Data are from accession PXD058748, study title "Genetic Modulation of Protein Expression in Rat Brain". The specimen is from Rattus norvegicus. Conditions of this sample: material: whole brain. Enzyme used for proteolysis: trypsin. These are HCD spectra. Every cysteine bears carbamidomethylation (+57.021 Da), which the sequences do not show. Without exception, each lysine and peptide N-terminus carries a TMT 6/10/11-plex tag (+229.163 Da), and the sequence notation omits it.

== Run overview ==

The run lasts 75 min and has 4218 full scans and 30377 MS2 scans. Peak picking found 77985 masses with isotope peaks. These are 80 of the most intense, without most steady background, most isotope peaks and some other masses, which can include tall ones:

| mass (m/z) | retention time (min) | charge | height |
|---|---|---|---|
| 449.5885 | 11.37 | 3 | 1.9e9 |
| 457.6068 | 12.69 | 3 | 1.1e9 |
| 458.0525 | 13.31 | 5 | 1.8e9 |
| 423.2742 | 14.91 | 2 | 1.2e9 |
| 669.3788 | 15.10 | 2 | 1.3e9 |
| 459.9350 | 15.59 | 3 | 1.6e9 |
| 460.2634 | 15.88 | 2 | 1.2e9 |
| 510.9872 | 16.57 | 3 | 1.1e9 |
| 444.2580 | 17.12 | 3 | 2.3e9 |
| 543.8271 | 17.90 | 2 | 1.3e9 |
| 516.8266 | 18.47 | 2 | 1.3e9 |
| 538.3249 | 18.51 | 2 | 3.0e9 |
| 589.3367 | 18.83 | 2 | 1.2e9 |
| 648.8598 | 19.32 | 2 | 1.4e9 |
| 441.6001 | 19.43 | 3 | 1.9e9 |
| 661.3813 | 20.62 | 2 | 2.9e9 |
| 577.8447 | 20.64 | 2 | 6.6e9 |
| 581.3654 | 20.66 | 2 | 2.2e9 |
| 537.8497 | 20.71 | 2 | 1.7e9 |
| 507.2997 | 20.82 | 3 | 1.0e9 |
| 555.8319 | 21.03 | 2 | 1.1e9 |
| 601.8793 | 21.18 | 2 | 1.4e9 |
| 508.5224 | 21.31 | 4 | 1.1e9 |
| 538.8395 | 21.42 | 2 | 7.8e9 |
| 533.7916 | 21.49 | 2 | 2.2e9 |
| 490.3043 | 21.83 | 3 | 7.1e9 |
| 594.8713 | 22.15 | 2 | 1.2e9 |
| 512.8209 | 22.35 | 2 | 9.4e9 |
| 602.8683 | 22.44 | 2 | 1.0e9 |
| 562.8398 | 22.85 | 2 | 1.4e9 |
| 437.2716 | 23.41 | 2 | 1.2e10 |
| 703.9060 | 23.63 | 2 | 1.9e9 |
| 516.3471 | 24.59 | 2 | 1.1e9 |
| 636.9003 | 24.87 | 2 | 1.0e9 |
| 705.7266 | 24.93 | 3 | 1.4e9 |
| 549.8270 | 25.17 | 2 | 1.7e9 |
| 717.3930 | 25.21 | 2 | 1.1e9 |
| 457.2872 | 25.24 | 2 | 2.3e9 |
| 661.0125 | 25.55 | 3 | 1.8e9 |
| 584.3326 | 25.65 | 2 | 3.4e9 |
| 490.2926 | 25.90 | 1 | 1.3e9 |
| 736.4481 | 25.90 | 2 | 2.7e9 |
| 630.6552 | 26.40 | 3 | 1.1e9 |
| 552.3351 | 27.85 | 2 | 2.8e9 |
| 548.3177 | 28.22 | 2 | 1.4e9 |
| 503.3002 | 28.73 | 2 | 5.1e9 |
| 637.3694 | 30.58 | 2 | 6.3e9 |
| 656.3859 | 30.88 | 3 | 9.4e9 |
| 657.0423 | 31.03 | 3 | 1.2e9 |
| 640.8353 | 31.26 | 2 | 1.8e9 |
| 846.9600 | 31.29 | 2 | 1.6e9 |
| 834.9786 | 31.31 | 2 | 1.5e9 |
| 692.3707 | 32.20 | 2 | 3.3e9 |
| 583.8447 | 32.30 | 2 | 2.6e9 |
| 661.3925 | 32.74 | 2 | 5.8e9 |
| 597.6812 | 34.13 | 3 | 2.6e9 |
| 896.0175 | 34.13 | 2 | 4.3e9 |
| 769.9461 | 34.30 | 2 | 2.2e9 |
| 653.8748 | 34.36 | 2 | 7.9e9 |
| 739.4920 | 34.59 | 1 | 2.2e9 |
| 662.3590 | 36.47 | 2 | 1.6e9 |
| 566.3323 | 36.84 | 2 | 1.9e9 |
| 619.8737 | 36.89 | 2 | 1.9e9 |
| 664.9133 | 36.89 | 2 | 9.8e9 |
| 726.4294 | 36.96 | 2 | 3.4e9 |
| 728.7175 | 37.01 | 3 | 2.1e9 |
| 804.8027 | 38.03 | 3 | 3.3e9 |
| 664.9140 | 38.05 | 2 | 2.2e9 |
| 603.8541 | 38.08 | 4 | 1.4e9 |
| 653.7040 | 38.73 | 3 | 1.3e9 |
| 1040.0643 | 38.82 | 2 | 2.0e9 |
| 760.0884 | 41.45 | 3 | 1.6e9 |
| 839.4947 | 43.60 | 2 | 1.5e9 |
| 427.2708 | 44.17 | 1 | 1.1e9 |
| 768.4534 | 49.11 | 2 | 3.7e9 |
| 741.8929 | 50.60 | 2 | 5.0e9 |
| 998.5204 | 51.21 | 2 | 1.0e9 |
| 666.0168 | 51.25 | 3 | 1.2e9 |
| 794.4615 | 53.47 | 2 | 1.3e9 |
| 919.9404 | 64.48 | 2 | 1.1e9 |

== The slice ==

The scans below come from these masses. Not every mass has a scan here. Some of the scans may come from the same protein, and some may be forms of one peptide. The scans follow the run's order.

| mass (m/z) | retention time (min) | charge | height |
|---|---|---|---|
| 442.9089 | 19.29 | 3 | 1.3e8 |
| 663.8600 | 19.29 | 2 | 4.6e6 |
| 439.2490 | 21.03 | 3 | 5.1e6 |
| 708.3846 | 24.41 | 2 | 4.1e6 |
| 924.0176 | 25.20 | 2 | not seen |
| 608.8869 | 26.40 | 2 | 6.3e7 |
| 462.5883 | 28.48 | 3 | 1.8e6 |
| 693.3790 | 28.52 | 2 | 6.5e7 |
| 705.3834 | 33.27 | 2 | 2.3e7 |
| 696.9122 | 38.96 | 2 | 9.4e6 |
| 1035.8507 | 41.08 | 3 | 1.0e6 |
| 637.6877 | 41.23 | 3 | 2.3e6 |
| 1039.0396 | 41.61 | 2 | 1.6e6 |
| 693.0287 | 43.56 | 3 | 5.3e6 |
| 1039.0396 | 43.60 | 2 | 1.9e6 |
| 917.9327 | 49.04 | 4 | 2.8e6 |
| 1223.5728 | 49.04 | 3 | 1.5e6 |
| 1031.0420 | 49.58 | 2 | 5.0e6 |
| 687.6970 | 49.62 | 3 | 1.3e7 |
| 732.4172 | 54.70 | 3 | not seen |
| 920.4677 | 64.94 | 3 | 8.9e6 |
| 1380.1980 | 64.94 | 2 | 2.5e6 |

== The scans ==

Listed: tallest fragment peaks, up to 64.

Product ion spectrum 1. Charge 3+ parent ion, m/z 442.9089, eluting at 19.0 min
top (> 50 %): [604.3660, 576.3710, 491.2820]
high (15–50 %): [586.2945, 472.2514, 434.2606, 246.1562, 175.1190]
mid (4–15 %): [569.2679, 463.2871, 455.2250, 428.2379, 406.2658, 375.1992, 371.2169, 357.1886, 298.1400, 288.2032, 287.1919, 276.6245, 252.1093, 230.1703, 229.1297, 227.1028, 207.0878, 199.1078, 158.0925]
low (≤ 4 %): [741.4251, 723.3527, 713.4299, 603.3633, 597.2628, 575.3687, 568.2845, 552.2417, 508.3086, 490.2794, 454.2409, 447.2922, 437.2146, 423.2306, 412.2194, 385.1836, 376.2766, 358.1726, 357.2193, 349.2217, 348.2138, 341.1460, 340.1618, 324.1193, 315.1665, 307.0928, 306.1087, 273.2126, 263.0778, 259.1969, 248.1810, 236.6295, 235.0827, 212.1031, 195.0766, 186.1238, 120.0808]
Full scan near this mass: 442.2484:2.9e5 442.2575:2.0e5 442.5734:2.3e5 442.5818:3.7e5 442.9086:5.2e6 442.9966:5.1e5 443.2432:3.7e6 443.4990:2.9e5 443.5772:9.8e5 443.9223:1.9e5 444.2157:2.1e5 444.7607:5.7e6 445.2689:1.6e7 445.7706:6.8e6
Proposed sequence: GFGLHNPEAR, 99%
Peak identities: 175.1190 = y1, 246.1562 = y2, 375.1992 = y3, 472.2514 = y4, 236.6295 = y4++, 586.2945 = y5, 723.3527 = y6, 287.1919 = b1, 434.2606 = b2, 491.2820 = b3, 604.3660 = b4, 741.4251 = b5, 371.2169 = b5++, 428.2379 = b6++, 158.0925 = y1-NH3, 229.1297 = y2-NH3, 357.1886 = y3-H2O, 358.1726 = y3-NH3, 454.2409 = y4-H2O, 455.2250 = y4-NH3, 568.2845 = y5-H2O, 569.2679 = y5-NH3, 259.1969 = a1, 406.2658 = a2, 463.2871 = a3, 576.3710 = a4, 713.4299 = a5, 199.1078 = int PE-CO, 212.1031 = int NP, 227.1028 = int PE, 252.1093 = int HN, 298.1400 = int PEA, 341.1460 = int NPE, 120.0808 = imm(F), 230.1703 = intact tag

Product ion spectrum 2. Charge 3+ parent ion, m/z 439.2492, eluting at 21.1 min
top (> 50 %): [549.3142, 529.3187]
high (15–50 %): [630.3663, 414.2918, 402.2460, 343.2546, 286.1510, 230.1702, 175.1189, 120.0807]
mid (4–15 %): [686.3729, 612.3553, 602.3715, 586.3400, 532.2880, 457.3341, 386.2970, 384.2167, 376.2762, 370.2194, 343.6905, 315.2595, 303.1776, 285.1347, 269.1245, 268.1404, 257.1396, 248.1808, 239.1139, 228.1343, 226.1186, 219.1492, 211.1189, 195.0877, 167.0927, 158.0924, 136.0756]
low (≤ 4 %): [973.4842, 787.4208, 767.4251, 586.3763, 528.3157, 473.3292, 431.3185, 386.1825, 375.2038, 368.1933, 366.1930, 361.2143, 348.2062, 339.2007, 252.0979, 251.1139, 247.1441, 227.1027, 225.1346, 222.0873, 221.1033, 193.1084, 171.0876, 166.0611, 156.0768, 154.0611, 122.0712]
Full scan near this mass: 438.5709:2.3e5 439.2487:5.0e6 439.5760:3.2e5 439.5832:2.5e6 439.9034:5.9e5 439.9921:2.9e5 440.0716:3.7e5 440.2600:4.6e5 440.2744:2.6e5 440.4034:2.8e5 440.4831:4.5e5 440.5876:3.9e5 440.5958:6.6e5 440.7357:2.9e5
Proposed sequence: LADTHFVQR, 99%
Peak identities: 175.1189 = y1, 303.1776 = y2, 402.2460 = y3, 549.3142 = y4, 686.3729 = y5, 343.6905 = y5++, 787.4208 = y6, 973.4842 = y8, 343.2546 = b1, 414.2918 = b2, 529.3187 = b3, 630.3663 = b4, 767.4251 = b5, 384.2167 = b5++, 158.0924 = y1-NH3, 286.1510 = y2-NH3, 532.2880 = y4-NH3, 612.3553 = b4-H2O, 315.2595 = a1, 386.2970 = a2, 602.3715 = a4, 211.1189 = int TH-CO, 219.1492 = int FV-CO, 221.1033 = int TH-H2O, 228.1343 = int VQ, 239.1139 = int TH, 247.1441 = int FV, 257.1396 = int HF-CO, 285.1347 = int HF, 375.2038 = int FVQ, 386.1825 = int THF, 120.0807 = imm(F), 230.1702 = intact tag

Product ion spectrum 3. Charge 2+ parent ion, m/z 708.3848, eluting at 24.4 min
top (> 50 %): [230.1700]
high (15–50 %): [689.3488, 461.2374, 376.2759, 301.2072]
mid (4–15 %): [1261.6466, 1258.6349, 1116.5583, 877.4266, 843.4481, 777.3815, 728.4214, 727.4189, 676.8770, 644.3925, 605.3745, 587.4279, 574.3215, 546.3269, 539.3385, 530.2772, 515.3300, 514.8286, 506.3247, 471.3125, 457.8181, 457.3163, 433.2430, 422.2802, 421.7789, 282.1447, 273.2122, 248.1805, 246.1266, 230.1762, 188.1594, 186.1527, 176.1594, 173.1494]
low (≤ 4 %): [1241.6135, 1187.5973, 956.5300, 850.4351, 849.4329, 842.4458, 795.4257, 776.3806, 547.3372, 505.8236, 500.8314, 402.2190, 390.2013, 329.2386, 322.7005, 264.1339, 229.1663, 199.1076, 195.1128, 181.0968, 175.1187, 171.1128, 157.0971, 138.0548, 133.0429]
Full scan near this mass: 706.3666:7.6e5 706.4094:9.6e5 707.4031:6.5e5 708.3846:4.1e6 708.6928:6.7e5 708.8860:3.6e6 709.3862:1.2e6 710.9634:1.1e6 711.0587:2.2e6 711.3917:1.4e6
Proposed sequence: ACLDSTYK, 99%
Peak identities: 376.2759 = y1, 539.3385 = y2, 727.4189 = y4, 842.4458 = y5, 301.2072 = b1, 461.2374 = b2, 574.3215 = b3, 689.3488 = b4, 776.3806 = b5, 877.4266 = b6, 273.2122 = a1, 433.2430 = a2, 546.3269 = a3, 849.4329 = a6, 133.0429 = imm(C(cam)), 230.1700 = intact tag, 850.4351 = a6 iso1

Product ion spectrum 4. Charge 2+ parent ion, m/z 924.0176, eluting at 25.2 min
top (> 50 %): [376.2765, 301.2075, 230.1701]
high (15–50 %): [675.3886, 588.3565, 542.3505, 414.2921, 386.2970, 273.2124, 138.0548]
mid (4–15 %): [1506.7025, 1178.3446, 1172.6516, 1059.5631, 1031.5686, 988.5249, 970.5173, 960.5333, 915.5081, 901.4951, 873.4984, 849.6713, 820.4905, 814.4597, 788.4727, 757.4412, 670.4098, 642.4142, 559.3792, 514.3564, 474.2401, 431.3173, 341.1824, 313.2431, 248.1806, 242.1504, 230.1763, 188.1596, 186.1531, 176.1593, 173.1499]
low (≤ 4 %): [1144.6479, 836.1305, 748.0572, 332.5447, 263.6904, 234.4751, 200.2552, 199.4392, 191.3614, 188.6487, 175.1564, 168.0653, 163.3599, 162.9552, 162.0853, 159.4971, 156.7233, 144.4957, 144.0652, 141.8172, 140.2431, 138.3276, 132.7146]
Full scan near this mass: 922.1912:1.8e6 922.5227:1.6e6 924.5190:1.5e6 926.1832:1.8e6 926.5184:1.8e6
Proposed sequence: ALQQSGSSALSPDK, 99%
Peak identities: 376.2765 = y1, 588.3565 = y3, 675.3886 = y4, 788.4727 = y5, 301.2075 = b1, 414.2921 = b2, 542.3505 = b3, 670.4098 = b4, 757.4412 = b5, 814.4597 = b6, 901.4951 = b7, 988.5249 = b8, 1059.5631 = b9, 1172.6516 = b10, 970.5173 = b8-H2O, 273.2124 = a1, 386.2970 = a2, 514.3564 = a3, 642.4142 = a4, 873.4984 = a7, 960.5333 = a8, 1031.5686 = a9, 1144.6479 = a10, 915.5081 = p-NH3++, 242.1504 = int LQ, 230.1701 = intact tag

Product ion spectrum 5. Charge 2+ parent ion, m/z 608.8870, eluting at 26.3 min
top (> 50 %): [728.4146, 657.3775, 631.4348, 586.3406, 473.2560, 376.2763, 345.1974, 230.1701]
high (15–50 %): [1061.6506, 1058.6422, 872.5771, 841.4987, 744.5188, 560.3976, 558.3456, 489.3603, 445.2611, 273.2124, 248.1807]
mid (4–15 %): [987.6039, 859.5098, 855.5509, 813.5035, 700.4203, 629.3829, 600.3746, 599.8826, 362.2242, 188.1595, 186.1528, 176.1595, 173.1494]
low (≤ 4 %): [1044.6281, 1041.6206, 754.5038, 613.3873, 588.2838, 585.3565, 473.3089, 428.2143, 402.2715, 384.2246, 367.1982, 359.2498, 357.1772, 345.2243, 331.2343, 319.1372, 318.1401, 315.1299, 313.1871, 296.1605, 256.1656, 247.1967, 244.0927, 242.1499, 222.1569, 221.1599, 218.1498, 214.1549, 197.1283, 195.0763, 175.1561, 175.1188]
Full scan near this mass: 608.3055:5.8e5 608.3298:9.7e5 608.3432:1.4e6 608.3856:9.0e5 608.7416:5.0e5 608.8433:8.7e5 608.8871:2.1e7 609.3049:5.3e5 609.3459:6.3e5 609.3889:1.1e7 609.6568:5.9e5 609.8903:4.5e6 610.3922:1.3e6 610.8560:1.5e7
Proposed sequence: DQIAAIK, 99%
Peak identities: 376.2763 = y1, 489.3603 = y2, 560.3976 = y3, 631.4348 = y4, 744.5188 = y5, 872.5771 = y6, 345.1974 = b1, 473.2560 = b2, 586.3406 = b3, 657.3775 = b4, 728.4146 = b5, 841.4987 = b6, 359.2498 = y1-NH3, 855.5509 = y6-NH3, 445.2611 = a2, 558.3456 = a3, 629.3829 = a4, 700.4203 = a5, 813.5035 = a6, 599.8826 = p-H2O++, 600.3746 = p-NH3++, 214.1549 = int QI-CO, 242.1499 = int QI, 256.1656 = int IAA, 313.1871 = int QIA, 384.2246 = int QIAA, 230.1701 = intact tag

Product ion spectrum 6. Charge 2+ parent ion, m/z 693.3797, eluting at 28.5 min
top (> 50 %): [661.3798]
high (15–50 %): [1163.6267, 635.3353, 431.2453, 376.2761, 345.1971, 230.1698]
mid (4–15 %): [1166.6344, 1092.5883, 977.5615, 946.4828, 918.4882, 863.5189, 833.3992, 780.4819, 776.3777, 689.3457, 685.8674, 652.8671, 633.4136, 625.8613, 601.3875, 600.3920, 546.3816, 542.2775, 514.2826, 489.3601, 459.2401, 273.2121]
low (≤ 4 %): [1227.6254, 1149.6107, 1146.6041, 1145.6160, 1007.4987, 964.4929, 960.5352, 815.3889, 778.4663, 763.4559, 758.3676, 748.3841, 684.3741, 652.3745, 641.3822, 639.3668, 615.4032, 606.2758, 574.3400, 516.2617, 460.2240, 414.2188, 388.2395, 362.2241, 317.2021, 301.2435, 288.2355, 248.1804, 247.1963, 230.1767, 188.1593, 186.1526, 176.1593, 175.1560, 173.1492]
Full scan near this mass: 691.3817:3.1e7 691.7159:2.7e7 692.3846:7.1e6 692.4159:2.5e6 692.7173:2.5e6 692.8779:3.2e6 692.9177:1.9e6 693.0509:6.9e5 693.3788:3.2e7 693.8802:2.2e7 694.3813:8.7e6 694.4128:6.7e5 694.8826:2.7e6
Proposed sequence: DNM[+15.9949]FSGLK, 99%
Peak identities: 376.2761 = y1, 489.3601 = y2, 546.3816 = y3, 633.4136 = y4, 780.4819 = y5, 345.1971 = b1, 459.2401 = b2, 606.2758 = b3, 615.4032 = y4-H2O, 763.4559 = y5-NH3, 863.5189 = y6-CH4SO, 977.5615 = y7-CH4SO, 542.2775 = b3-CH4SO, 689.3457 = b4-CH4SO, 776.3777 = b5-CH4SO, 833.3992 = b6-CH4SO, 946.4828 = b7-CH4SO, 317.2021 = a1, 431.2453 = a2, 661.3798 = p-CH4SO++, 684.3741 = p-H2O++, 230.1698 = intact tag

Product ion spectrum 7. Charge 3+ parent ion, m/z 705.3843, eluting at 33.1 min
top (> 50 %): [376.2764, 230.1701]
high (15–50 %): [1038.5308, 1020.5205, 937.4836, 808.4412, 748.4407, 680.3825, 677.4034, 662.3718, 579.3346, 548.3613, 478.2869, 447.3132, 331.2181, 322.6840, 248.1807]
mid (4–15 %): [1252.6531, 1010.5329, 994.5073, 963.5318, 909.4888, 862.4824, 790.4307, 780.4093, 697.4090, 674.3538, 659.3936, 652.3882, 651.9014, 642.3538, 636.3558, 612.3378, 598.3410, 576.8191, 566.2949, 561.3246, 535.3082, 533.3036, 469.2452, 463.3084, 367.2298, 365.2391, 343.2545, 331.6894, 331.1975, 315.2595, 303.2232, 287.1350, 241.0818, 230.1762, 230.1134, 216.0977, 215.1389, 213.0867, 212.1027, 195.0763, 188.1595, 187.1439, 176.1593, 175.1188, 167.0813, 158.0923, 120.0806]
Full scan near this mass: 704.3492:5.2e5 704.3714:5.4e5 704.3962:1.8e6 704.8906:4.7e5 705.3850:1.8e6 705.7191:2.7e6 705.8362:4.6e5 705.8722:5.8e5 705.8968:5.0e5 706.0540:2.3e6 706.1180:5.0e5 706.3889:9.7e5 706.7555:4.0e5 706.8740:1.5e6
Proposed sequence: TFTTQETITNAETAK, 99%
Peak identities: 376.2764 = y1, 447.3132 = y2, 548.3613 = y3, 677.4034 = y4, 748.4407 = y5, 862.4824 = y6, 963.5318 = y7, 331.2181 = b1, 478.2869 = b2, 579.3346 = b3, 680.3825 = b4, 808.4412 = b5, 937.4836 = b6, 1038.5308 = b7, 1252.6531 = b9, 659.3936 = y4-H2O, 561.3246 = b3-H2O, 662.3718 = b4-H2O, 790.4307 = b5-H2O, 1020.5205 = b7-H2O, 303.2232 = a1, 652.3882 = a4, 909.4888 = a6, 1010.5329 = a7, 187.1439 = int TI-CO, 212.1027 = int TQ-H2O, 215.1389 = int TI, 216.0977 = int TN, 230.1134 = int TQ, 287.1350 = int TNA, 120.0806 = imm(F), 230.1701 = intact tag

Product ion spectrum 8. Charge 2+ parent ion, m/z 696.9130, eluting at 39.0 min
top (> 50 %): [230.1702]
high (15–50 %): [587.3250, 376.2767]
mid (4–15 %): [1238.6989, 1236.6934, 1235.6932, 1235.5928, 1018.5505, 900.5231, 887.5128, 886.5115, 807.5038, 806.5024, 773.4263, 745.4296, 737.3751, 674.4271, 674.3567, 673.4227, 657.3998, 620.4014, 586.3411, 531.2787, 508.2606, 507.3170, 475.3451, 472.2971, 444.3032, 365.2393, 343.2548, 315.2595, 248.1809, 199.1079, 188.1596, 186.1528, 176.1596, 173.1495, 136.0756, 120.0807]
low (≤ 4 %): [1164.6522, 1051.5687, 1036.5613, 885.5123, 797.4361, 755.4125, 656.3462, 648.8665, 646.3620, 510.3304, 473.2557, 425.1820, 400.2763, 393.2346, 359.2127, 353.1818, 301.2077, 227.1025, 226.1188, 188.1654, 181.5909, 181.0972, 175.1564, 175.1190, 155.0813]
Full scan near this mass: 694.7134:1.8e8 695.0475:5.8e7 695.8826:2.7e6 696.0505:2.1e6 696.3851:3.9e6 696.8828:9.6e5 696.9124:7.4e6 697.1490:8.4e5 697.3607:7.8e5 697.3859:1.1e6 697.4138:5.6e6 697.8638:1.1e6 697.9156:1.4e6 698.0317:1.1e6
Proposed sequence: LEDSVLMK, 99%
Peak identities: 376.2767 = y1, 507.3170 = y2, 620.4014 = y3, 806.5024 = y5, 343.2548 = b1, 472.2971 = b2, 587.3250 = b3, 674.3567 = b4, 773.4263 = b5, 886.5115 = b6, 656.3462 = b4-H2O, 755.4125 = b5-H2O, 315.2595 = a1, 444.3032 = a2, 646.3620 = a4, 745.4296 = a5, 230.1702 = intact tag

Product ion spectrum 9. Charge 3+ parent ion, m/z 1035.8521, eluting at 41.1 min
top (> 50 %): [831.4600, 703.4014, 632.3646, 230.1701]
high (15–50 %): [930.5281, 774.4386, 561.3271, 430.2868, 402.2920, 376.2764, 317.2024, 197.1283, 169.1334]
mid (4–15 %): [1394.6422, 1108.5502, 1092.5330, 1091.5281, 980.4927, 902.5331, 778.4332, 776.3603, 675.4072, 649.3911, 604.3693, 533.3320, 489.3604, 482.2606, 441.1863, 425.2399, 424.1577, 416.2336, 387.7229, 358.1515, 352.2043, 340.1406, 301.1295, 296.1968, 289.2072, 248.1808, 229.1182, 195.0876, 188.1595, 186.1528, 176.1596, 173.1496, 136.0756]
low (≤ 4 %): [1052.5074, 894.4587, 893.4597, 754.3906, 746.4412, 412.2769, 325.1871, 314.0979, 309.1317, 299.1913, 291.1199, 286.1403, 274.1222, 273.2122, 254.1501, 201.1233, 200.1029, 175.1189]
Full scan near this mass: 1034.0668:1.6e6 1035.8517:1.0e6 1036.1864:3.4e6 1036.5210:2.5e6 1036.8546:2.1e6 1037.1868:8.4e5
Proposed sequence: SIMAAAGVPVVEGYHGNDQSDECLK, 99%
Peak identities: 376.2764 = y1, 489.3604 = y2, 649.3911 = y3, 778.4332 = y4, 893.4597 = y5, 980.4927 = y6, 1108.5502 = y7, 1394.6422 = y10, 317.2024 = b1, 430.2868 = b2, 561.3271 = b3, 632.3646 = b4, 703.4014 = b5, 774.4386 = b6, 831.4600 = b7, 930.5281 = b8, 1091.5281 = y7-NH3, 412.2769 = b2-H2O, 289.2072 = a1, 402.2920 = a2, 533.3320 = a3, 604.3693 = a4, 675.4072 = a5, 746.4412 = a6, 902.5331 = a8, 169.1334 = int VP-CO, 195.0876 = int HG, 197.1283 = int VP, 200.1029 = int AAG, 201.1233 = int VE-CO, 229.1182 = int VE, 254.1501 = int GVP, 274.1222 = int CL, 286.1403 = int VEG, 296.1968 = int VPV, 301.1295 = int YH, 309.1317 = int HGN, 325.1871 = int AGVP, 358.1515 = int GYH, 424.1577 = int HGND, 425.2399 = int PVVE, 482.2606 = int PVVEG, 136.0756 = imm(Y), 230.1701 = intact tag, 894.4587 = y5 iso1, 1092.5330 = y7-NH3 iso1

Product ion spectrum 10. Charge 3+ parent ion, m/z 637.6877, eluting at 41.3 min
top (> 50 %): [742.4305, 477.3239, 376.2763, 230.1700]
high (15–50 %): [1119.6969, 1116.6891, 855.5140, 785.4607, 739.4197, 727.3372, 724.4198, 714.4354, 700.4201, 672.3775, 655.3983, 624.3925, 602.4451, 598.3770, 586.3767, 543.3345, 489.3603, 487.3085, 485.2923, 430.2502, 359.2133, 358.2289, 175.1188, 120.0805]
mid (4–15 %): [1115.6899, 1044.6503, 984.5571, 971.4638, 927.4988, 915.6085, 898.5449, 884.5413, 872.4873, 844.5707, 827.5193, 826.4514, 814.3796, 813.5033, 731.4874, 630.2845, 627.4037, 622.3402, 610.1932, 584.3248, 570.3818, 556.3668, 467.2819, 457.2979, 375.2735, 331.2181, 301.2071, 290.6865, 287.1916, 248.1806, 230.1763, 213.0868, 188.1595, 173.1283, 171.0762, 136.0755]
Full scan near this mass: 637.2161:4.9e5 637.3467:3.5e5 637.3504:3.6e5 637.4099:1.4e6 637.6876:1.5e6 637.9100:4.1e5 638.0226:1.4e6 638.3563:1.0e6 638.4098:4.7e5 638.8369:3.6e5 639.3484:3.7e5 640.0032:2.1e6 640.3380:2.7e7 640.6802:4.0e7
Proposed sequence: GPTLGSIETSDFTK, 99%
Peak identities: 376.2763 = y1, 477.3239 = y2, 624.3925 = y3, 739.4197 = y4, 826.4514 = y5, 927.4988 = y6, 287.1916 = b1, 485.2923 = b3, 598.3770 = b4, 655.3983 = b5, 742.4305 = b6, 855.5140 = b7, 984.5571 = b8, 467.2819 = b3-H2O, 724.4198 = b6-H2O, 457.2979 = a3, 570.3818 = a4, 627.4037 = a5, 714.4354 = a6, 827.5193 = a7, 120.0805 = imm(F), 230.1700 = intact tag

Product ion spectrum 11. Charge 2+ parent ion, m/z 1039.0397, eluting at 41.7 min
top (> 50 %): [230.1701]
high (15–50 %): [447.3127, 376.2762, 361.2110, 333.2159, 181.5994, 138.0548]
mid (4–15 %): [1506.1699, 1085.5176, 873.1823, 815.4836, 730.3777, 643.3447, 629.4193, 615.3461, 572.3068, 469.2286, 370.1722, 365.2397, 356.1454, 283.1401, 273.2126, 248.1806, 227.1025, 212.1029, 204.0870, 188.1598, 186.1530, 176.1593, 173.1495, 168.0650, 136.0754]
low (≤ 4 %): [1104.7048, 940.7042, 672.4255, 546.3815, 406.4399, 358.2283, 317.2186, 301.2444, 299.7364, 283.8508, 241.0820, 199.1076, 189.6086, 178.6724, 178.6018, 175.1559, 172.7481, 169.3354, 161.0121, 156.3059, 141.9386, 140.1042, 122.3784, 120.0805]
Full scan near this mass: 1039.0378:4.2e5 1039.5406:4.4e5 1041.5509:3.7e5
Proposed sequence: MPNASPEELADM[+15.9949]VAK, 99%
Peak identities: 376.2762 = y1, 447.3127 = y2, 546.3815 = y3, 361.2110 = b1, 572.3068 = b3, 643.3447 = b4, 730.3777 = b5, 1085.5176 = b8, 629.4193 = y4-CH4SO, 815.4836 = y6-CH4SO, 333.2159 = a1, 615.3461 = a4, 283.1401 = int PNA, 356.1454 = int PEE, 370.1722 = int PNAS, 469.2286 = int PEEL, 230.1701 = intact tag

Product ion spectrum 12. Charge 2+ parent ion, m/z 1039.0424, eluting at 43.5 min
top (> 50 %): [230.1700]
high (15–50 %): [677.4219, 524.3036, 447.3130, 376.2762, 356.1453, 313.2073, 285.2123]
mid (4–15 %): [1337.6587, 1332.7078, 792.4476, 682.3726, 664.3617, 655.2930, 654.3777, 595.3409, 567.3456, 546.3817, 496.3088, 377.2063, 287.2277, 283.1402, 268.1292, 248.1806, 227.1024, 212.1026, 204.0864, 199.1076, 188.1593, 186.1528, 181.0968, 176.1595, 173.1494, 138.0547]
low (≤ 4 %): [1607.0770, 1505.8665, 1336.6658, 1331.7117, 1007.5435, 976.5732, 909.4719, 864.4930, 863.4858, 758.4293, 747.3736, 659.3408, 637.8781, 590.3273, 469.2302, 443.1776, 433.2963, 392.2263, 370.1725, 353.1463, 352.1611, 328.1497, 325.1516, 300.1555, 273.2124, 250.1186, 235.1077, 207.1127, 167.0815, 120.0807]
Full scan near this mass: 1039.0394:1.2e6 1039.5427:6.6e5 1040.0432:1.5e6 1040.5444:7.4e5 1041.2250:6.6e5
The same precursor as scan 11, but 2 min later. A modification may sit on another residue here, which would move the fragments between the two sites. Recurring here: that scan's y1, y2 and y3.
Proposed sequence: M[+15.9949]PNASPEELADMVAK, 99%
Peak identities: 376.2762 = y1, 447.3130 = y2, 546.3817 = y3, 677.4219 = y4, 792.4476 = y5, 863.4858 = y6, 976.5732 = y7, 1331.7117 = y10, 377.2063 = b1, 659.3408 = b4, 524.3036 = b3-CH4SO, 595.3409 = b4-CH4SO, 682.3726 = b5-CH4SO, 1336.6658 = b11-CH4SO, 283.1402 = int PNA, 300.1555 = int LAD, 356.1453 = int PEE, 370.1725 = int PNAS, 443.1776 = int SPEE, 469.2302 = int PEEL, 655.2930 = int PEELAD, 230.1700 = intact tag, 864.4930 = y6 iso1, 1337.6587 = b11-CH4SO iso1

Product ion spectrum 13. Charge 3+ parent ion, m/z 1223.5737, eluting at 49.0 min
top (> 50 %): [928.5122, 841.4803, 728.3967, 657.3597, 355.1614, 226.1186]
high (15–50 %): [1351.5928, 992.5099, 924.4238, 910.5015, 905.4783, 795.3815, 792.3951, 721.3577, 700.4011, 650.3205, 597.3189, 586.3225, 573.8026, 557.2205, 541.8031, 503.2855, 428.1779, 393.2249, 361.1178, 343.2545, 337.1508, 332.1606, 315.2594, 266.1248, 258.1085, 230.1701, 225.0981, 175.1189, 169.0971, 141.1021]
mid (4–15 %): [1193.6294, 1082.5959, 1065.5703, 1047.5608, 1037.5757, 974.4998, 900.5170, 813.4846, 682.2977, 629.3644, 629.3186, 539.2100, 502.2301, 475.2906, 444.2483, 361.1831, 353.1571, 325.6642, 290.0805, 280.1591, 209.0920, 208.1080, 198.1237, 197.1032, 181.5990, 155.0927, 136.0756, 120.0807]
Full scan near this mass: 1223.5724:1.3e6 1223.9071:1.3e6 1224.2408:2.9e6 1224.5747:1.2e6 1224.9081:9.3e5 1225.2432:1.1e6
Proposed sequence: LCM[+15.9949]AALSHQPQEFPAYVEPTNDEICEAFR, 99%
Peak identities: 175.1189 = y1, 393.2249 = y3, 682.2977 = y5, 795.3815 = y6, 924.4238 = y7, 1351.5928 = y11, 343.2545 = b1, 503.2855 = b2, 650.3205 = b3, 721.3577 = b4, 792.3951 = b5, 905.4783 = b6, 992.5099 = b7, 629.3186 = b9++, 586.3225 = b3-CH4SO, 657.3597 = b4-CH4SO, 728.3967 = b5-CH4SO, 841.4803 = b6-CH4SO, 928.5122 = b7-CH4SO, 974.4998 = b7-H2O, 1065.5703 = b8-CH4SO, 1193.6294 = b9-CH4SO, 315.2594 = a1, 475.2906 = a2, 332.1606 = int PAY, 337.1508 = int PQE-H2O, 353.1571 = int SHQ, 355.1614 = int PQE, 361.1178 = int CEA, 428.1779 = int PTND, 502.2301 = int PQEF, 557.2205 = int PTNDE, 120.0807 = imm(F), 136.0756 = imm(Y), 230.1701 = intact tag

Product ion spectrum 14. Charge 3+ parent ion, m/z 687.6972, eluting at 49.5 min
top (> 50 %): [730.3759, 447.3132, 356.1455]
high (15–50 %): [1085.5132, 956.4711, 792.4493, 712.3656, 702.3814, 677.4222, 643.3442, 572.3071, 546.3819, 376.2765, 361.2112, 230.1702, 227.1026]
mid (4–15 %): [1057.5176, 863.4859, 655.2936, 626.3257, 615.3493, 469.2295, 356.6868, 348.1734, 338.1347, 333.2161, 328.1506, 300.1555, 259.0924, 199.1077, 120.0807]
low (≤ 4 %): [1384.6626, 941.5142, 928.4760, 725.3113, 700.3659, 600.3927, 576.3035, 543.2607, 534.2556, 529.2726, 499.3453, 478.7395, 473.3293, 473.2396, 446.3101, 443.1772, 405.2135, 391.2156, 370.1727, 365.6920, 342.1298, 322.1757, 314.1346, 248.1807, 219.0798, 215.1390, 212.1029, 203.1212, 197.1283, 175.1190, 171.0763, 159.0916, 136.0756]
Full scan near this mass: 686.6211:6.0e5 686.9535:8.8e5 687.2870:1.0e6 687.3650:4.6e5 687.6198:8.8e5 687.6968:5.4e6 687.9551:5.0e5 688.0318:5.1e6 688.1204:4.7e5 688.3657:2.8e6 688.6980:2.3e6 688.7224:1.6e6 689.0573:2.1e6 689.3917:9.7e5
Relative to scan 11, the neutral mass is about 16.00 Da lighter. The peaks in common include scan 11's b1, b3, b4, b5, b8, y1, y2 and y3.
Proposed sequence: MPNASPEELADMVAK, 99%
Peak identities: 376.2765 = y1, 447.3132 = y2, 546.3819 = y3, 677.4222 = y4, 792.4493 = y5, 863.4859 = y6, 361.2112 = b1, 572.3071 = b3, 643.3442 = b4, 730.3759 = b5, 956.4711 = b7, 1085.5132 = b8, 1384.6626 = b11, 712.3656 = b5-H2O, 333.2161 = a1, 615.3493 = a4, 702.3814 = a5, 928.4760 = a7, 1057.5176 = a8, 199.1077 = int PE-CO, 212.1029 = int PN, 227.1026 = int PE, 259.0924 = int EE, 300.1555 = int LAD, 314.1346 = int SPE, 338.1347 = int PEE-H2O, 356.1455 = int PEE, 370.1727 = int PNAS, 443.1772 = int SPEE, 469.2295 = int PEEL, 655.2936 = int PEELAD, 230.1702 = intact tag

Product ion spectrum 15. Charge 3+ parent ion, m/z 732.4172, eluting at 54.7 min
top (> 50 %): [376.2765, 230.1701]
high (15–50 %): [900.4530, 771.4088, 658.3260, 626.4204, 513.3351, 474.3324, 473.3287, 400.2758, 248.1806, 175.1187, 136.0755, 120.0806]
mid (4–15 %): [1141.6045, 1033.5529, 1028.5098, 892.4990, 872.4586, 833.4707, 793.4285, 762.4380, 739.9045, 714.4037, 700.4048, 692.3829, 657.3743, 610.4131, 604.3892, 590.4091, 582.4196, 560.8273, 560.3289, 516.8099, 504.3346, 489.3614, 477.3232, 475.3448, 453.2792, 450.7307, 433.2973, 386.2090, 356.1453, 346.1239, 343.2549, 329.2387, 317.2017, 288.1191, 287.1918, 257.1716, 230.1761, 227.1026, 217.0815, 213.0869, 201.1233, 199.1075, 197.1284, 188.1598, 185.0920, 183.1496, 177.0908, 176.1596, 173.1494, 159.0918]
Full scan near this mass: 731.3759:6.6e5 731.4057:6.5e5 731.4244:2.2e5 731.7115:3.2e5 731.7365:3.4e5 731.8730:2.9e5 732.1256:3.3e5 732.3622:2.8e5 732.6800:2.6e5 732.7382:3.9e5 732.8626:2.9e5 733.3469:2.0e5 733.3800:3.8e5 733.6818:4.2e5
Proposed sequence: SPEDLEQISEVLIHK, 99%
Peak identities: 376.2765 = y1, 513.3351 = y2, 257.1716 = y2++, 626.4204 = y3, 317.2017 = b1, 658.3260 = b4, 771.4088 = b5, 900.4530 = b6, 1028.5098 = b7, 1141.6045 = b8, 872.4586 = a6, 230.1701 = intact tag

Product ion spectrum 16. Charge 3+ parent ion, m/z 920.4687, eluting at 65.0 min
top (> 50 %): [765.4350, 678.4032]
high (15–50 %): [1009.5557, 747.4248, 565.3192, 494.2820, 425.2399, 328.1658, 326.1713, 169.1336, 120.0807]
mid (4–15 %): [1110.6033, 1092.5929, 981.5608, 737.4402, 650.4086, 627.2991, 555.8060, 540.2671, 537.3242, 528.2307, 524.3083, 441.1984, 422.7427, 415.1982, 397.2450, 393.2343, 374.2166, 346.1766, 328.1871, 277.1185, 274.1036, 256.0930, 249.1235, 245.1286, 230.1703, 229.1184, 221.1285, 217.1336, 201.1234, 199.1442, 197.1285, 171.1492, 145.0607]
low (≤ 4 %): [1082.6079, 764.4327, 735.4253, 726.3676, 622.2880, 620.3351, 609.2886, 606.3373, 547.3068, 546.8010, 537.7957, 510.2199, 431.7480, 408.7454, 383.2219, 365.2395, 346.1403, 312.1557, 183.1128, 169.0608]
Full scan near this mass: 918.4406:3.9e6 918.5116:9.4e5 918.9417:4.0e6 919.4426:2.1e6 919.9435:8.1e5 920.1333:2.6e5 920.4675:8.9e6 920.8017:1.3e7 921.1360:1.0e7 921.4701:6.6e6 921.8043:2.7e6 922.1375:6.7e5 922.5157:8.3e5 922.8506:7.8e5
Proposed sequence: YTALSPFTFESGISDPVEVVVEGS, 90%
Peak identities: 393.2343 = b1, 494.2820 = b2, 565.3192 = b3, 678.4032 = b4, 765.4350 = b5, 1009.5557 = b7, 1110.6033 = b8, 145.0607 = y2-H2O, 274.1036 = y3-H2O, 547.3068 = b3-H2O, 747.4248 = b5-H2O, 1092.5929 = b8-H2O, 365.2395 = a1, 537.3242 = a3, 650.4086 = a4, 737.4402 = a5, 981.5608 = a7, 1082.6079 = a8, 169.1336 = int PV-CO, 171.1492 = int VV-CO, 183.1128 = int LS-H2O, 197.1285 = int PV, 199.1442 = int VV, 201.1234 = int LS, 217.1336 = int PF-CO, 221.1285 = int FT-CO, 229.1184 = int VE, 245.1286 = int PF, 249.1235 = int FT, 277.1185 = int FE, 312.1557 = int DPV, 326.1713 = int PVE, 328.1658 = int PFT-H2O, 328.1871 = int VEV, 346.1766 = int PFT, 425.2399 = int PVEV, 441.1984 = int DPVE, 524.3083 = int PVEVV, 622.2880 = int PFTFE, 120.0807 = imm(F), 230.1703 = intact tag

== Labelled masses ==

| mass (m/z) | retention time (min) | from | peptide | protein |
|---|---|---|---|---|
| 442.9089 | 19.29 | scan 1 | GFGLHNPEAR | Dpp10 |
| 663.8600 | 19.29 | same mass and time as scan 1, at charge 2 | GFGLHNPEAR | Dpp10 |
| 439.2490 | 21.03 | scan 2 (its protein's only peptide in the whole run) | LADTHFVQR | Polr3c (rests on one peptide) |
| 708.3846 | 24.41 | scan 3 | ACLDSTYK | Unc13c |
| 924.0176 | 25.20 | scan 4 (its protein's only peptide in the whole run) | ALQQSGSSALSPDK | Ace2 (rests on one peptide) |
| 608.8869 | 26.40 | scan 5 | DQIAAIK | Dpp10 |
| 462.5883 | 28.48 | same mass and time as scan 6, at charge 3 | DNM[+15.9949]FSGLK | Gpi |
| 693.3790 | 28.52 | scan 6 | DNM[+15.9949]FSGLK | Gpi |
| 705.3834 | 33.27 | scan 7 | TFTTQETITNAETAK | Gpi |
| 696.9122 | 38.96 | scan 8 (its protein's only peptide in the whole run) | LEDSVLMK | Arhgap21 (rests on one peptide) |
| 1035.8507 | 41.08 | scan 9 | SIMAAAGVPVVEGYHGNDQSDECLK | Mccc1 |
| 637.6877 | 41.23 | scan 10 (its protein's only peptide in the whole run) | GPTLGSIETSDFTK | Ube2j2 (rests on one peptide) |
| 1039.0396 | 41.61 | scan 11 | MPNASPEELADM[+15.9949]VAK | Gc |
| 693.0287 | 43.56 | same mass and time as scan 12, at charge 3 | M[+15.9949]PNASPEELADMVAK | Gc |
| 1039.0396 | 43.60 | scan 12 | M[+15.9949]PNASPEELADMVAK | Gc |
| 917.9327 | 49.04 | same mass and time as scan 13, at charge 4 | LCM[+15.9949]AALSHQPQEFPAYVEPTNDEICEAFR | Gc |
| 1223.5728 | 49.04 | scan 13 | LCM[+15.9949]AALSHQPQEFPAYVEPTNDEICEAFR | Gc |
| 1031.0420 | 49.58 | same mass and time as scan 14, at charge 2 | MPNASPEELADMVAK | Gc |
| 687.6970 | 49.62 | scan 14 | MPNASPEELADMVAK | Gc |
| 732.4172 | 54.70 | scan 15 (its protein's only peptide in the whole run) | SPEDLEQISEVLIHK | Sorcs1 (rests on one peptide) |
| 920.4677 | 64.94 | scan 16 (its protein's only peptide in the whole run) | YTALSPFTFESGISDPVEVVVEGS | A1bg (rests on one peptide) |
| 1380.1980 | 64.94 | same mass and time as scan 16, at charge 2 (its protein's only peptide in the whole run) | YTALSPFTFESGISDPVEVVVEGS | A1bg (rests on one peptide) |

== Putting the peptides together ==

- Scans 1 and 5: 2 peptides of Inactive dipeptidyl peptidase 10 (Dpp10, Q6Q629). These scans cover residues 78-87 and 626-632 of its 796 residues.
- Scans 6 and 7: 2 peptides of Glucose-6-phosphate isomerase (Gpi, Q6P6V0). These scans cover residues 82-89 and 212-226 of its 558 residues.
- Scans 11, 12, 13 and 14: 2 peptides of Vitamin D-binding protein (Gc, P04276). These scans cover residues 121-149 and 430-444 of its 476 residues.